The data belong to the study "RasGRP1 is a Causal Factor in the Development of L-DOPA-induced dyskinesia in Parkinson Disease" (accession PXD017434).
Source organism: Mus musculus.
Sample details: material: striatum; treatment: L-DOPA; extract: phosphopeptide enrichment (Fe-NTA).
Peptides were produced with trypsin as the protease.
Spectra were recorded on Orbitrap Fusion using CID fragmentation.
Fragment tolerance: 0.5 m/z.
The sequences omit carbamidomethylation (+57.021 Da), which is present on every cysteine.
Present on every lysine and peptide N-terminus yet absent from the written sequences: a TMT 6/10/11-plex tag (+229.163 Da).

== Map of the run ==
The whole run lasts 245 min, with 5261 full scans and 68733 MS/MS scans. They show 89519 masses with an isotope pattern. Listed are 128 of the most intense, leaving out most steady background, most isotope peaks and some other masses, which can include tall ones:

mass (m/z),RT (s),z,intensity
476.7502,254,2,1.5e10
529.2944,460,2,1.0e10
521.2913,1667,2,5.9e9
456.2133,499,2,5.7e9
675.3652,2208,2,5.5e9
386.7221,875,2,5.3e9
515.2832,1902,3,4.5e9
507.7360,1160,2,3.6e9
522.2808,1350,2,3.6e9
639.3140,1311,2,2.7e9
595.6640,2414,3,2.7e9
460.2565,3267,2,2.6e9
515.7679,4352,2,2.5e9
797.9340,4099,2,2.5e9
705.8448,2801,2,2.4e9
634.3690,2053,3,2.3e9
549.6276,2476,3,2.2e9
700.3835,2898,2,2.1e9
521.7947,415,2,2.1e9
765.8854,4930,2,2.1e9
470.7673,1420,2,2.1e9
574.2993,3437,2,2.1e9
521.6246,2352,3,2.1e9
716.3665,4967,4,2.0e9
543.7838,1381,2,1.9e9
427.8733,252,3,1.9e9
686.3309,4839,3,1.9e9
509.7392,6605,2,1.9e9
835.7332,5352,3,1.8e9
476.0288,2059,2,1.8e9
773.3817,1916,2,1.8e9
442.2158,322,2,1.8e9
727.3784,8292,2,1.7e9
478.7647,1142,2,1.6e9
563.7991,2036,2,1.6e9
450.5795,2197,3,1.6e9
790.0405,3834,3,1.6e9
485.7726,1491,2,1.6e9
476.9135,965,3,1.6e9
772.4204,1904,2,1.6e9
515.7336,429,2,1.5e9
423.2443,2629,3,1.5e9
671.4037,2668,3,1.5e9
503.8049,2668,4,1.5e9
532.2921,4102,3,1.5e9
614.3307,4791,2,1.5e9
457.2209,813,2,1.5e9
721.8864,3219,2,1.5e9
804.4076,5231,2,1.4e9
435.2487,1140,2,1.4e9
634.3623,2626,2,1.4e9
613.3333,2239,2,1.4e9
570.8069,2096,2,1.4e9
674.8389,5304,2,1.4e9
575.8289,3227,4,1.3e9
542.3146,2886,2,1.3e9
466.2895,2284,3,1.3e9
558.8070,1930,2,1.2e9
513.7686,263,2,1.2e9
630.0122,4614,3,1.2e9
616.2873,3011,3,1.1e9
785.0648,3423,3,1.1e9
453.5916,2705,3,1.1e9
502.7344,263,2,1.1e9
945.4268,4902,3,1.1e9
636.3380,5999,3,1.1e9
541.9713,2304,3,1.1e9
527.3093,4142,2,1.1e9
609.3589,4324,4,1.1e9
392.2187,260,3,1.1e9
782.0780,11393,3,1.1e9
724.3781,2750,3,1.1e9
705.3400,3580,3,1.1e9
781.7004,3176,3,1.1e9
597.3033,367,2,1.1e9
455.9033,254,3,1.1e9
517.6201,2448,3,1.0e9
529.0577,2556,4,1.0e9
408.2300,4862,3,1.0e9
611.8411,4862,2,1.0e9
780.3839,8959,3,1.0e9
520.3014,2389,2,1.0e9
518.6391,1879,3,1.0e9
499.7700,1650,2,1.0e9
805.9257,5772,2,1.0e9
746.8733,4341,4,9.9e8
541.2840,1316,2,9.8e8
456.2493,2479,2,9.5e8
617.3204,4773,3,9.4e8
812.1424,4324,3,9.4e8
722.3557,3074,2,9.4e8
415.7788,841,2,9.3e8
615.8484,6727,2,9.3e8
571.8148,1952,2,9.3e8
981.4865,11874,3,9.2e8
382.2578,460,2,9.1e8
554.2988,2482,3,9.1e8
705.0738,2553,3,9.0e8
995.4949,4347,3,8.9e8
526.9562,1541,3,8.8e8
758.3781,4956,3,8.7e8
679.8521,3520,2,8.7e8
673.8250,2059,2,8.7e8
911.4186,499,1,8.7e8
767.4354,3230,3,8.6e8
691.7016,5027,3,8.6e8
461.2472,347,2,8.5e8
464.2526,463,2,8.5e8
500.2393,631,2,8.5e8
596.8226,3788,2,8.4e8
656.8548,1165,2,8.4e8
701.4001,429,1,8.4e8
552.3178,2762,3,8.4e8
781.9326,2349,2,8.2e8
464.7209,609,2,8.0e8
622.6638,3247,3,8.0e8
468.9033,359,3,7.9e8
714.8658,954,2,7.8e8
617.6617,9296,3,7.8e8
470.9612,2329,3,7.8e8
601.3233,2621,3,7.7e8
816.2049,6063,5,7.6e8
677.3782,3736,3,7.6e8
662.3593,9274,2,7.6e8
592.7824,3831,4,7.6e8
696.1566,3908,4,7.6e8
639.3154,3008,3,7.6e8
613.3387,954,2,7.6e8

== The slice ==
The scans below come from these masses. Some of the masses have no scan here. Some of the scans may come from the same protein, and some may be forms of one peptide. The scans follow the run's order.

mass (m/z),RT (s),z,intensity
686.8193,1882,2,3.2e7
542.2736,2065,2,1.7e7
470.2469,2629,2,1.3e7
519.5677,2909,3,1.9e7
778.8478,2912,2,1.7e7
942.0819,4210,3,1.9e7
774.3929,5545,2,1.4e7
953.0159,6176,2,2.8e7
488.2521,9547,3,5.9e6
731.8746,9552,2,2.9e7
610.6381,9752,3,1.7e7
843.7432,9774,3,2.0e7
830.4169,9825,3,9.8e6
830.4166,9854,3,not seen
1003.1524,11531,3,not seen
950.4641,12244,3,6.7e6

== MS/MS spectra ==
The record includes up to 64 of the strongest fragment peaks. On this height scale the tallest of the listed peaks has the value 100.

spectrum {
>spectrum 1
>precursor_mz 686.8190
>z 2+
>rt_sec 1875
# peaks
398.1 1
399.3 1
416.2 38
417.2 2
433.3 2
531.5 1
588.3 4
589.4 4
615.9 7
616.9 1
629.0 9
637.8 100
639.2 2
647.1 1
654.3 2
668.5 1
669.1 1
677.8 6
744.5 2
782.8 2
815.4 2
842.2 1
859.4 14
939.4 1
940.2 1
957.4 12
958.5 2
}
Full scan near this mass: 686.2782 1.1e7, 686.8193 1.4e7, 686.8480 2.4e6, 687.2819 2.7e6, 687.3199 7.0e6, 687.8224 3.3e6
Sequence: VTGS[Phospho]TSDPGSR
Estimated confidence: 0.50
Alternative assignments: VT[Phospho]GSTSDPGSR (0.35); something else (0.15)
Protein: Ubiquitin carboxyl-terminal hydrolase CYLD (Cyld, Q80TQ2)
Interpreted peaks (best match): precursor-H3PO4(2+) 637.8; y4 416.2; b7-H3PO4 859.4; b7 957.4; precursor-H2O(2+) 677.8; b4 654.3; b6-H3PO4 744.5; b7 M+1 958.5; y4 M+1 417.2

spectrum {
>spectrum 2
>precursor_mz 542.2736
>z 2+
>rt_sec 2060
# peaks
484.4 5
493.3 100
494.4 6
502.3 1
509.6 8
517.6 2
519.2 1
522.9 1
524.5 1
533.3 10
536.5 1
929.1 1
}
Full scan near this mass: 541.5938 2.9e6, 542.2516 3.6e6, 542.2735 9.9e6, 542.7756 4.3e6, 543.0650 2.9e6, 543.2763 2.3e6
Sequence: unknown

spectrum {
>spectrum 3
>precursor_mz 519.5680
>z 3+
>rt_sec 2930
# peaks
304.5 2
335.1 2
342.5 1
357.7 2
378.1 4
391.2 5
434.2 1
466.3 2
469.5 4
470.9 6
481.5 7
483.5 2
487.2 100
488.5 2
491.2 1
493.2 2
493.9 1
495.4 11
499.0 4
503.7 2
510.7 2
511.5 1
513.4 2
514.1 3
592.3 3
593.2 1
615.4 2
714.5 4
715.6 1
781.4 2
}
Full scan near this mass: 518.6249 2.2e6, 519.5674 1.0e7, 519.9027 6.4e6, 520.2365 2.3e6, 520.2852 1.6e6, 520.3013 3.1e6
Sequence: GHGGS[Phospho]FIQECR
Estimated confidence: 0.99
Protein: Prickle-like protein 2 (Prickle2, Q80Y24)
Interpreted peaks: precursor-H3PO4(3+) 487.2; b3 481.5; b6-H3PO4(2+) 378.1; y4 592.3; b5-H3PO4(2+) 304.5; y4 M+1 593.2

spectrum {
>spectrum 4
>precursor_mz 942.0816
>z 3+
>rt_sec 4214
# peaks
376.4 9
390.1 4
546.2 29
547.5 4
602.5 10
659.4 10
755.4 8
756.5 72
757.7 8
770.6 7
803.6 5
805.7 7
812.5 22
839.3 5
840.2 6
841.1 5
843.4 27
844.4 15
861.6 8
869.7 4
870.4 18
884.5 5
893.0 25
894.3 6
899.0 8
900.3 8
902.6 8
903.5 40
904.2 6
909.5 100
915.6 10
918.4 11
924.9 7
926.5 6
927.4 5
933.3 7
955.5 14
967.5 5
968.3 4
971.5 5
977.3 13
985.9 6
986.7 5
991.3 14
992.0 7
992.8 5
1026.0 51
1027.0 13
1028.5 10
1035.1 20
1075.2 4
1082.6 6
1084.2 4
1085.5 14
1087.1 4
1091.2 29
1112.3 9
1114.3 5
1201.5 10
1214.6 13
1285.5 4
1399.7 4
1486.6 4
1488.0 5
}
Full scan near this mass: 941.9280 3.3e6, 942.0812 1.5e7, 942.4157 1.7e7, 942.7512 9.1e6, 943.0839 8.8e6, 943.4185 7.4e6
Sequence: CSS[Phospho]PVDMDHSNAEGGQSPGPEK
Estimated confidence: 0.85
Alternative assignments: CS[Phospho]SPVDMDHSNAEGGQSPGPEK (0.15)
Protein: Serine/threonine-protein phosphatase 6 regulatory subunit 2 (Ppp6r2, Q8R3Q2)
Interpreted peaks (best match): precursor-H3PO4(3+) 909.5; y5 756.5; b17-H2O(2+) 1026.0; b3-H3PO4 546.2; y19(2+) 1091.2; y6 843.4; y14(2+) or y21(3+) 812.5; b17(2+) 1035.1; y6 M+1 844.4; y9 1085.5; b16(2+) 991.3; b6 955.5; y10 1214.6; b15-H2O(2+) 918.4; y8 1028.5; y3 602.5; y4 659.4; b8 1201.5; y1 376.4; b19(2+) 1112.3; b14(2+) 899.0; b11(2+) 770.6; b12(2+) 805.7; b5 840.2; b17-H3PO4(2+) 985.9; y7 971.5; y12 1399.7; y11 1285.5; b1 390.1; y13 1486.6

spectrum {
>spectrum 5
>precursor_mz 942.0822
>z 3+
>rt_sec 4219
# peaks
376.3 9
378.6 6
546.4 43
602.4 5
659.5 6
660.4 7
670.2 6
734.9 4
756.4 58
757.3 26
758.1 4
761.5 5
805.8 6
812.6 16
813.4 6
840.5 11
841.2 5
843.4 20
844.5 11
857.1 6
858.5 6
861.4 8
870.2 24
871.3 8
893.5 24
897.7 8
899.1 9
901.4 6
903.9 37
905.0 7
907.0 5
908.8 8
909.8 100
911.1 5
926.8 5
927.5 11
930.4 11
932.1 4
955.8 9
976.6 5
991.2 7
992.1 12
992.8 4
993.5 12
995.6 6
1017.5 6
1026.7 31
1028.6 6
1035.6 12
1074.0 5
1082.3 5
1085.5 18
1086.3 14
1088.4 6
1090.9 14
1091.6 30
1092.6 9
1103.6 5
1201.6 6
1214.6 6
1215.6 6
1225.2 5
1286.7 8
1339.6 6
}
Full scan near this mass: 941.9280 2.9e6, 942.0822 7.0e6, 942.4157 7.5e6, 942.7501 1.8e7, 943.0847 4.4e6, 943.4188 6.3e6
Same precursor as scan 4 and at about the same time. Recurring here: that scan's y3, y4, y5, y6, y8, y9, y10 and y19(2+).
Sequence: CSS[Phospho]PVDMDHSNAEGGQSPGPEK
Estimated confidence: 0.85
Alternative assignments: CS[Phospho]SPVDMDHSNAEGGQSPGPEK (0.15)
Protein: Serine/threonine-protein phosphatase 6 regulatory subunit 2 (Ppp6r2, Q8R3Q2)
Interpreted peaks (best match): precursor-H3PO4(3+) 909.8; y5 756.4; b3-H3PO4 546.4; y5 M+1 757.3; y15(2+) or b13(2+) 870.2; y6 843.4; y9 1085.5; y14(2+) or y21(3+) 812.6; y19(2+) 1090.9; b15(2+) 927.5; b5 840.5; y6 M+1 844.5; y1 376.3; b14(2+) 899.1; b12(2+) 805.8; b8 1201.6; y10 1214.6; y8 1028.6; y4 659.5; y10 M+1 1215.6; y3 602.4; b21(2+) 1225.2

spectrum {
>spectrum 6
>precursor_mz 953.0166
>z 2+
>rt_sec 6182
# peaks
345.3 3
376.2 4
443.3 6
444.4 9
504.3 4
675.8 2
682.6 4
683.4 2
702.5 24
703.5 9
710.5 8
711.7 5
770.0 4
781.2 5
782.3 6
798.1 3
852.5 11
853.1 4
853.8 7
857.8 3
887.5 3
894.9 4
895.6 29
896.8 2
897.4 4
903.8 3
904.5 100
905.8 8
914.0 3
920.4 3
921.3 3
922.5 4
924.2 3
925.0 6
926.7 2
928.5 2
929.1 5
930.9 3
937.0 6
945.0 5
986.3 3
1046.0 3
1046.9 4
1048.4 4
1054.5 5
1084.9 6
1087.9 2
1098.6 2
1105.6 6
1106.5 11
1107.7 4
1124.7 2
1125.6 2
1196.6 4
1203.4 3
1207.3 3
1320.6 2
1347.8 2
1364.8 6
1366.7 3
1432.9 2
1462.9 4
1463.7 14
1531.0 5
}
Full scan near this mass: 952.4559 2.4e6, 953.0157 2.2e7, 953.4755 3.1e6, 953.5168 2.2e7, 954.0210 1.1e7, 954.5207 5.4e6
Sequence: NVPGLAAPSS[Phospho]PTQK
Estimated confidence: 0.80
Alternative assignments: NVPGLAAPS[Phospho]SPTQK (0.20)
Protein: Serine/threonine-protein phosphatase 6 regulatory subunit 2 (Ppp6r2, Q8R3Q2)
Interpreted peaks (best match): y4 702.5; y13-H3PO4 1463.7; b7 852.5; y8-H2O 1106.5; y4 M+1 703.5; b5 710.5; b2 443.3; b10-H3PO4 1105.6; y12-H3PO4 1364.8; y1 376.2; y12 1462.9; y8-H2O M+1 1107.7; y2 504.3; b10 1203.4; y11-H2O 1347.8

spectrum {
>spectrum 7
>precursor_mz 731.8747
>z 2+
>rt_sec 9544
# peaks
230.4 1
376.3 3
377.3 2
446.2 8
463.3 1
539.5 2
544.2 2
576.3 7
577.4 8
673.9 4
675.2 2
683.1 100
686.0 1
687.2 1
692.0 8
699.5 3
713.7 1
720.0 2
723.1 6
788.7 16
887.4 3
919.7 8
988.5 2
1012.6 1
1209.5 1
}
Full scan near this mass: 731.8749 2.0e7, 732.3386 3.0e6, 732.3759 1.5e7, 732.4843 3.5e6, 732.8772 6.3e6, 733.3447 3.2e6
Sequence: FS[Phospho]MPDLSK
Estimated confidence: 0.99
Protein: Prickle-like protein 2 (Prickle2, Q80Y24)
Interpreted peaks: precursor-H3PO4(2+) 683.1; y5 788.7; b3-H3PO4 577.4; b2-H3PO4 446.2; y6 919.7; y3 576.3; precursor-H2O(2+) 723.1; b5 887.4; y1 376.3; y7-H3PO4 988.5; b2 544.2; y2 463.3

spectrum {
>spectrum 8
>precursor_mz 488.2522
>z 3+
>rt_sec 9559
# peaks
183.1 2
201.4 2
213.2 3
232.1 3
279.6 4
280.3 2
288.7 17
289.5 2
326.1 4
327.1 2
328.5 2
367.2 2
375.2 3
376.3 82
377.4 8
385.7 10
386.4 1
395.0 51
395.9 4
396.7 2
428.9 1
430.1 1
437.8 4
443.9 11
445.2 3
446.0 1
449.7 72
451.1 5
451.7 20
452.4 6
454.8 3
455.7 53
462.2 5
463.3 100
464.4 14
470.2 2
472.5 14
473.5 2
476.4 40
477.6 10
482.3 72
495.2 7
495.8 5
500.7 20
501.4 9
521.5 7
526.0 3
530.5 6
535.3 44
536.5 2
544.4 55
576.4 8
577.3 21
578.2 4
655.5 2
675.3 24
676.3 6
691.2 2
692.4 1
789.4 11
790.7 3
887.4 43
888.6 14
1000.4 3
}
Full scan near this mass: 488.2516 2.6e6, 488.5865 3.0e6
The same neutral mass as scan 7, at another charge and at about the same time. The peaks in common include that scan's b5, y1, y2 and y3.
Sequence: FS[Phospho]MPDLSK
Estimated confidence: 0.99
Protein: Prickle-like protein 2 (Prickle2, Q80Y24)
Interpreted peaks: y2 463.3; y1 376.3; precursor-H2O(3+) 482.3; precursor-H3PO4(3+) 455.7; y5(2+) 395.0; b5 887.4; b3 675.3; b3-H3PO4 577.3; b6(2+) 500.7; y3(2+) 288.7; y2 M+1 464.4; b5-H3PO4 789.4; y5-H2O(2+) 385.7; y1 M+1 377.4; y3 576.4; b3 M+1 676.3; b3-H3PO4 M+1 578.2; b6 1000.4; y2-H2O 445.2

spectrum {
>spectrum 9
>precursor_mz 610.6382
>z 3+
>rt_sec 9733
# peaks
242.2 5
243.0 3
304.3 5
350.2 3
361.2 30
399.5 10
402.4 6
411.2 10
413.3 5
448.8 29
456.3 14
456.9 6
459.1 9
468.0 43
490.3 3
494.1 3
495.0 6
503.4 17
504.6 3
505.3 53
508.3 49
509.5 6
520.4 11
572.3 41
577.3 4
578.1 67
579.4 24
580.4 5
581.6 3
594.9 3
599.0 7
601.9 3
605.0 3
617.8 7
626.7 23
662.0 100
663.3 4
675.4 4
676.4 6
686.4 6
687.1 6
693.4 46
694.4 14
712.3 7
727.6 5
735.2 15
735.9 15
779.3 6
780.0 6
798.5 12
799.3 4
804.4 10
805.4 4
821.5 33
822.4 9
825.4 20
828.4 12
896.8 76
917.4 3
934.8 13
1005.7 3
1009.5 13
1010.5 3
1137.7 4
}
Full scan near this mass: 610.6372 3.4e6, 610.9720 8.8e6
Sequence: T[Phospho]VSDLALQNAFGER
Estimated confidence: 0.50
Alternative assignments: TVS[Phospho]DLALQNAFGER (0.50)
Protein: Prickle-like protein 2 (Prickle2, Q80Y24)
Interpreted peaks (best match): b10(2+) 662.0; precursor-H3PO4(3+) 578.1; b7(2+) 505.3; y4 508.3; y6 693.4; y8(2+) 468.0; y7 821.5; y3 361.2; b6(2+) 448.8; b9(2+) 626.7; b5 825.4; y9(2+) 503.4; b11(2+) 735.2; b7-H3PO4(2+) 456.3; b7 1009.5; b6-H3PO4 798.5; b13(2+) 828.4; b8-H3PO4(2+) 520.4; b1 or y7(2+) 411.2; y7-NH3 804.4; y7 M+1 822.4; b4 712.3; b11-H3PO4(2+) 686.4; y6-NH3 676.4; y4 M+1 509.5; b5-H3PO4 727.6; y2 304.3; y6-H2O 675.4; b8 1137.7; b6-H3PO4 M+1 799.3; y7-NH3 M+1 805.4; y4-H2O 490.3; b7 M+1 1010.5

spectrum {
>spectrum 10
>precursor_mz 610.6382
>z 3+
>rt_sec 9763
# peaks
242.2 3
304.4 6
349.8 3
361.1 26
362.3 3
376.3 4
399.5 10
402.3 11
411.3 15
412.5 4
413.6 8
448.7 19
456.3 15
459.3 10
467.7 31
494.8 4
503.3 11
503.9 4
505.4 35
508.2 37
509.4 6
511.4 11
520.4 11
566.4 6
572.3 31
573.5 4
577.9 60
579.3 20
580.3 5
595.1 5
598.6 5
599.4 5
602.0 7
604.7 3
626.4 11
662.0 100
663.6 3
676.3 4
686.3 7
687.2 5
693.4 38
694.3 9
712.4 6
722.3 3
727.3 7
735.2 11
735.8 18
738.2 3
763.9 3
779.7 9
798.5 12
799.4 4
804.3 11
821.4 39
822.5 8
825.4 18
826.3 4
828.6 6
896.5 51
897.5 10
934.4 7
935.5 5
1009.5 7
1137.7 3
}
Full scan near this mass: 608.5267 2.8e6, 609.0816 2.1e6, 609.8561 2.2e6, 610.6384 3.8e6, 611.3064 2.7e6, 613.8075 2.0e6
Sequence: TVS[Phospho]DLALQNAFGER
Estimated confidence: 0.60
Alternative assignments: T[Phospho]VSDLALQNAFGER (0.40)
Protein: Prickle-like protein 2 (Prickle2, Q80Y24)
Interpreted peaks (best match): b10(2+) 662.0; precursor-H3PO4(3+) 577.9; b6 896.5; y7 821.4; y6 693.4; y4 508.2; b7(2+) 505.4; y8(2+) 467.7; y3 361.1; y5 579.3; b6(2+) 448.7; b11(2+) 735.8; b5 825.4; b7-H3PO4(2+) 456.3; y7(2+) 411.3; b6-H3PO4 798.5; b8-H3PO4(2+) 520.4; a2 402.3; y9(2+) 503.3; b9(2+) 626.4; b6 M+1 897.5; b13-H3PO4(2+) 779.7; y7 M+1 822.5; y8 934.4; b7 1009.5; b4 712.4; b13(2+) 828.6; y5 M+1 580.3; y8 M+1 935.5; b5 M+1 826.3; y6-NH3 676.3; b6-H3PO4 M+1 799.4; b12(2+) 763.9; b8 1137.7; y3 M+1 362.3

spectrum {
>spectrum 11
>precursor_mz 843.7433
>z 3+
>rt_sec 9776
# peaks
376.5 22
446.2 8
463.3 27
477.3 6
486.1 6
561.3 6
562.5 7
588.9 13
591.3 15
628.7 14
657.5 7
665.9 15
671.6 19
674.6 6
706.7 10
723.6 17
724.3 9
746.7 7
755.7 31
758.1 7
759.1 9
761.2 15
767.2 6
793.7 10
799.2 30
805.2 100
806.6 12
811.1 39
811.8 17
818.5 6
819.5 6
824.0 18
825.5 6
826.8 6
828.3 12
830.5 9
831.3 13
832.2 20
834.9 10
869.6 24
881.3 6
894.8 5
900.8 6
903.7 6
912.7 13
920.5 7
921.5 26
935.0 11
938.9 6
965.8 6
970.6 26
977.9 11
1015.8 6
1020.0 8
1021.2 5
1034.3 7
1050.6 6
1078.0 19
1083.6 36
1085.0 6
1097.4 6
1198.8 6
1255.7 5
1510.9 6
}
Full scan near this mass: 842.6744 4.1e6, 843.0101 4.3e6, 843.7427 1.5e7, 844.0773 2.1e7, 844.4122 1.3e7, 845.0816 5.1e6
Sequence: SELFYTLN[Deamidated]GSS[Phospho]VDSQQSK
Estimated confidence: 0.90
Protein: Ubiquitin carboxyl-terminal hydrolase CYLD (Cyld, Q80TQ2)
Interpreted peaks: b12(2+) 805.2; precursor-H3PO4(3+) 811.1; b7 1083.6; b11(2+) 755.7; y2 463.3; y6 921.5; b6 970.6; b5 869.6; y1 376.5; y3 591.3; b9(2+) 628.7; y14(2+) 912.7; y9-H3PO4(2+) 588.9; y13(2+) 831.3; y5 806.6; b11-H3PO4(2+) or b4 706.7; y11(2+) 724.3; b2 446.2; y10-H2O(2+) 657.5; b8 1198.8; b12-H3PO4 1510.9; b9 1255.7

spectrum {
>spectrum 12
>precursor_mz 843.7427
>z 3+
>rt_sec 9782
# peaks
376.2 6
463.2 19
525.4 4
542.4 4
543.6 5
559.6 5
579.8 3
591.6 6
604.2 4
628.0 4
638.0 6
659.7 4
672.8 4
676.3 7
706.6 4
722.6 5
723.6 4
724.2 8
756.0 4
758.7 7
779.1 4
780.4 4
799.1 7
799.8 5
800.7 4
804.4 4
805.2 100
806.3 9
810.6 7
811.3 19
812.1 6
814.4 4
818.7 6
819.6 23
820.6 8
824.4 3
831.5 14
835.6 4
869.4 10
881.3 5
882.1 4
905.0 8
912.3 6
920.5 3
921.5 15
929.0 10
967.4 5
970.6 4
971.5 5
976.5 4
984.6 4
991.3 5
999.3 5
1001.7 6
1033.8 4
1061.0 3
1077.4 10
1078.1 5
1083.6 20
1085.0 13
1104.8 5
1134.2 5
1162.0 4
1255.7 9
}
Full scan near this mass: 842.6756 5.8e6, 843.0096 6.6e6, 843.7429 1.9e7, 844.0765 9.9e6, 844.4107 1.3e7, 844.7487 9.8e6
The same precursor as scan 11 and at about the same time. A modification may sit on another residue here, which would move the fragments between the two sites. Shared peaks include scan 11's b5, b6, b7, b9, b12(2+), y1, y2 and y6.
Sequence: SELFYTLN[Deamidated]GS[Phospho]SVDSQQSK
Estimated confidence: 0.85
Alternative assignments: something else (0.15)
Protein: Ubiquitin carboxyl-terminal hydrolase CYLD (Cyld, Q80TQ2)
Interpreted peaks: b12(2+) 805.2; b7 1083.6; precursor-H3PO4(3+) 811.3; y2 463.2; y6 921.5; b17(2+) 1077.4; b5 869.4; b9 1255.7; y9(2+) 638.0; y1 376.2; y12(2+) 780.4; b6 970.6

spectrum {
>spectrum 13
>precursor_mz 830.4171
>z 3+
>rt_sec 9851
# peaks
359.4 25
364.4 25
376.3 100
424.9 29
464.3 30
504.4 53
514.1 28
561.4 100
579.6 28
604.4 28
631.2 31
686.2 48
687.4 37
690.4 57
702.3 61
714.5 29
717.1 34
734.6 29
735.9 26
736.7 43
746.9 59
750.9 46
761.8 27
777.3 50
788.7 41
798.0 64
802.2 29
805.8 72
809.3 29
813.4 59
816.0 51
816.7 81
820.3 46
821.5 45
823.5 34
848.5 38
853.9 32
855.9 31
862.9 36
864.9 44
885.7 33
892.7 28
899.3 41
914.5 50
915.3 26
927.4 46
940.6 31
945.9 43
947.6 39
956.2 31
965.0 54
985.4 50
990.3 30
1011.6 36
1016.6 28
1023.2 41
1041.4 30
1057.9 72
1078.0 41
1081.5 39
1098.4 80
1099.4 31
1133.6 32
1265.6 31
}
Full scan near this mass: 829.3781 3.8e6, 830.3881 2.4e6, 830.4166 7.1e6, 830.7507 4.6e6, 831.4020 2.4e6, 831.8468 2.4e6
Sequence: GS[Phospho]MESLALSNATGLSAEGGAK
Estimated confidence: 0.60
Alternative assignments: GSMES[Phospho]LALSNATGLSAEGGAK (0.40)
Protein: Prickle-like protein 2 (Prickle2, Q80Y24)
Interpreted peaks (best match): y4 561.4; y1 376.3; b8 1098.4; b20(2+) 1057.9; precursor-H3PO4(3+) 798.0; y5 690.4; b17(2+) 965.0; y3 504.4; b15-H3PO4(2+) 816.0; b7 985.4; b6 914.5; b11(2+) 686.2; b14(2+) 821.5; b15(2+) 864.9; b12(2+) 736.7; y15(2+) 788.7; y7 848.5; b8 M+1 1099.4; y7(2+) 424.9; y1-NH3 359.4

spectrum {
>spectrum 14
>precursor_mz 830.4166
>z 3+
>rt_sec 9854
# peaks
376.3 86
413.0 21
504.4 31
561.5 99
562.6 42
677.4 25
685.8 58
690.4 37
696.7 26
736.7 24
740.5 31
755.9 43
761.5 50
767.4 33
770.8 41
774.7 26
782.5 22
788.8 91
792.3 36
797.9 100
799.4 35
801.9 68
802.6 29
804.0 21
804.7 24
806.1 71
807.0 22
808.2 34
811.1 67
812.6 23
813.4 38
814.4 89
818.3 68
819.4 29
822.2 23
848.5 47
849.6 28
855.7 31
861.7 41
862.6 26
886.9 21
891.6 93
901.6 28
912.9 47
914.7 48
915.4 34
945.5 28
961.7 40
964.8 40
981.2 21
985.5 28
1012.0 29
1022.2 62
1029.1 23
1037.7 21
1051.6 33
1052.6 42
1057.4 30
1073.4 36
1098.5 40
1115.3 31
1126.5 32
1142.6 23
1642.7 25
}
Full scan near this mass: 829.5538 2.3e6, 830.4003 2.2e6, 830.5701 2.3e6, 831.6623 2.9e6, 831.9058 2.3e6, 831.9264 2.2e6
Sequence: GSMES[Phospho]LALSNATGLSAEGGAK
Estimated confidence: 0.55
Alternative assignments: GS[Phospho]MESLALSNATGLSAEGGAK (0.45)
Protein: Prickle-like protein 2 (Prickle2, Q80Y24)
Interpreted peaks (best match): precursor-H3PO4(3+) 797.9; y4 561.5; b16-H2O(2+) 891.6; y15(2+) 788.8; y1 376.3; b19(2+) 1022.2; b11(2+) 685.8; y6 761.5; y7 848.5; b13-H2O(2+) 755.9; y4 M+1 562.6; y8 961.7; b8 1098.5; y5 690.4; y3 504.4; b20(2+) 1057.4; b7 985.5; y7 M+1 849.6; y13(2+) 696.7; b12(2+) 736.7; b14-H2O(2+) 812.6

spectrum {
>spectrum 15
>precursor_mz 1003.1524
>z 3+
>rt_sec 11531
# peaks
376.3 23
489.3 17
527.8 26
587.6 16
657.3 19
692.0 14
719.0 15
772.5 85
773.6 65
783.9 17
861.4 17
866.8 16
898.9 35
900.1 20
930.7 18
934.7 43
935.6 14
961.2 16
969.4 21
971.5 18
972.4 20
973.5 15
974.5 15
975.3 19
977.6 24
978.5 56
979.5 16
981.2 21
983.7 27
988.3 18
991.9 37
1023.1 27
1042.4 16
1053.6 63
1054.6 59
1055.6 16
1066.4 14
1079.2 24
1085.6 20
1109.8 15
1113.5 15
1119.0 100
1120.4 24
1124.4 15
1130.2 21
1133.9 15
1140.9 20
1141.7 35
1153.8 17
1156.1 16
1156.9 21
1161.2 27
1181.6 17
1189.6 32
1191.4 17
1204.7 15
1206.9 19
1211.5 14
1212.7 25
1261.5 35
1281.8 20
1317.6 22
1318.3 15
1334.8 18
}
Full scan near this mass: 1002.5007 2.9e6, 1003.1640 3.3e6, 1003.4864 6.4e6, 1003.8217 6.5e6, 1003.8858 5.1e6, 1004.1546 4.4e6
Sequence: AGS[Phospho]EECVFYTDEVASPLAPDLAK
Estimated confidence: 0.80
Alternative assignments: something else (0.20)
Protein: Protein MTSS 2 (Mtss2, Q6P9S0), if the peptide is right
Interpreted peaks: y5 772.5; y8 1053.6; b14(2+) 934.7; b13(2+) 898.9; b8 1189.6; y16(2+) 983.7; b16-H3PO4(2+) 977.6; y1 376.3; y9 1140.9; b7 1042.4; y18(2+) 1113.5

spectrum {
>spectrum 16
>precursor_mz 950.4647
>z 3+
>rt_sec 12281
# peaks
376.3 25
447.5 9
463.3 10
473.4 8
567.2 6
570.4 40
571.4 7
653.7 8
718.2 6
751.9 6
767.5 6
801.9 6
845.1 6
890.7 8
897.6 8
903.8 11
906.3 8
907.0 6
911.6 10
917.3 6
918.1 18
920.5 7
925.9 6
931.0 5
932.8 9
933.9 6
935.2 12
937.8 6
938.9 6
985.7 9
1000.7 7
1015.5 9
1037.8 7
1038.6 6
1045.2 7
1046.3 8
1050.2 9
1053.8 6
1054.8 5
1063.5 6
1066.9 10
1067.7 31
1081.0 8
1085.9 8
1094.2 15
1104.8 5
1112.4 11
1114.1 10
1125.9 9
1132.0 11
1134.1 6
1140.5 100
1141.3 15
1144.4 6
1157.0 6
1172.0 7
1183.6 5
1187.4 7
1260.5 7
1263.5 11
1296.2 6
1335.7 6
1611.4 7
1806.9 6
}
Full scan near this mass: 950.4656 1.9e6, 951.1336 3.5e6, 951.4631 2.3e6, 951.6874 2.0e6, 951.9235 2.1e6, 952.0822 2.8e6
Sequence: CNSLAFGGYLSEVVEENT[Phospho]PPK
Estimated confidence: 0.45
Alternative assignments: CNSLAFGGY[Phospho]LSEVVEENTPPK (0.15); CNSLAFGGYLS[Phospho]EVVEENTPPK (0.15); CNS[Phospho]LAFGGYLSEVVEENTPPK (0.05); something else (0.20)
Protein: Ubiquitin carboxyl-terminal hydrolase CYLD (Cyld, Q80TQ2)
Interpreted peaks (best match): b18(2+) 1140.5; y3 570.4; y1 376.3; precursor-H3PO4(3+) 918.1; b17(2+) 1050.2; y2 473.4; y18-H3PO4(2+) 1081.0; y3 M+1 571.4; y5-H3PO4 767.5

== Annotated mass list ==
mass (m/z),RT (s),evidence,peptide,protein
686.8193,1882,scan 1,VTGS[Phospho]TSDPGSR (site uncertain),Cyld
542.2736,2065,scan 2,not assigned,-
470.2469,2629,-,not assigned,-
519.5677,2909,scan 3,GHGGS[Phospho]FIQECR,Prickle2
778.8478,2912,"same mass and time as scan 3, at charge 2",GHGGS[Phospho]FIQECR,Prickle2
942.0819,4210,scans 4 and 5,CSS[Phospho]PVDMDHSNAEGGQSPGPEK (site uncertain),Ppp6r2
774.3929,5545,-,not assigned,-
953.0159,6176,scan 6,NVPGLAAPSS[Phospho]PTQK (site uncertain),Ppp6r2
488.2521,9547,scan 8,FS[Phospho]MPDLSK,Prickle2
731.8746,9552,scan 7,FS[Phospho]MPDLSK,Prickle2
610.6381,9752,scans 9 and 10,TVS[Phospho]DLALQNAFGER (site uncertain),Prickle2
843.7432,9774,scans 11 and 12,SELFYTLN[Deamidated]GSS[Phospho]VDSQQSK,Cyld
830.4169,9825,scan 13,GS[Phospho]MESLALSNATGLSAEGGAK (site uncertain),Prickle2
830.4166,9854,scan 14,GSMES[Phospho]LALSNATGLSAEGGAK (site uncertain),Prickle2
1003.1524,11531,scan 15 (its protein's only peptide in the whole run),AGS[Phospho]EECVFYTDEVASPLAPDLAK (uncertain),"Mtss2, if the peptide is right (rests on one peptide)"
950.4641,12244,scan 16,CNSLAFGGYLSEVVEENT[Phospho]PPK (site uncertain),Cyld

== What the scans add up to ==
- Scans 1, 11, 12 and 16: 3 peptides of Ubiquitin carboxyl-terminal hydrolase CYLD (Cyld, Q80TQ2). These scans cover residues 336-346, 349-366 and 554-574 of its 952 residues.
- Scans 3, 7, 8, 9, 10, 13 and 14: 4 peptides of Prickle-like protein 2 (Prickle2, Q80Y24). These scans cover residues 459-469, 543-563, 571-578 and 752-765 of its 845 residues.
- Scans 4, 5 and 6: 2 peptides of Serine/threonine-protein phosphatase 6 regulatory subunit 2 (Ppp6r2, Q8R3Q2). These scans cover residues 661-674 and 744-765 of its 923 residues.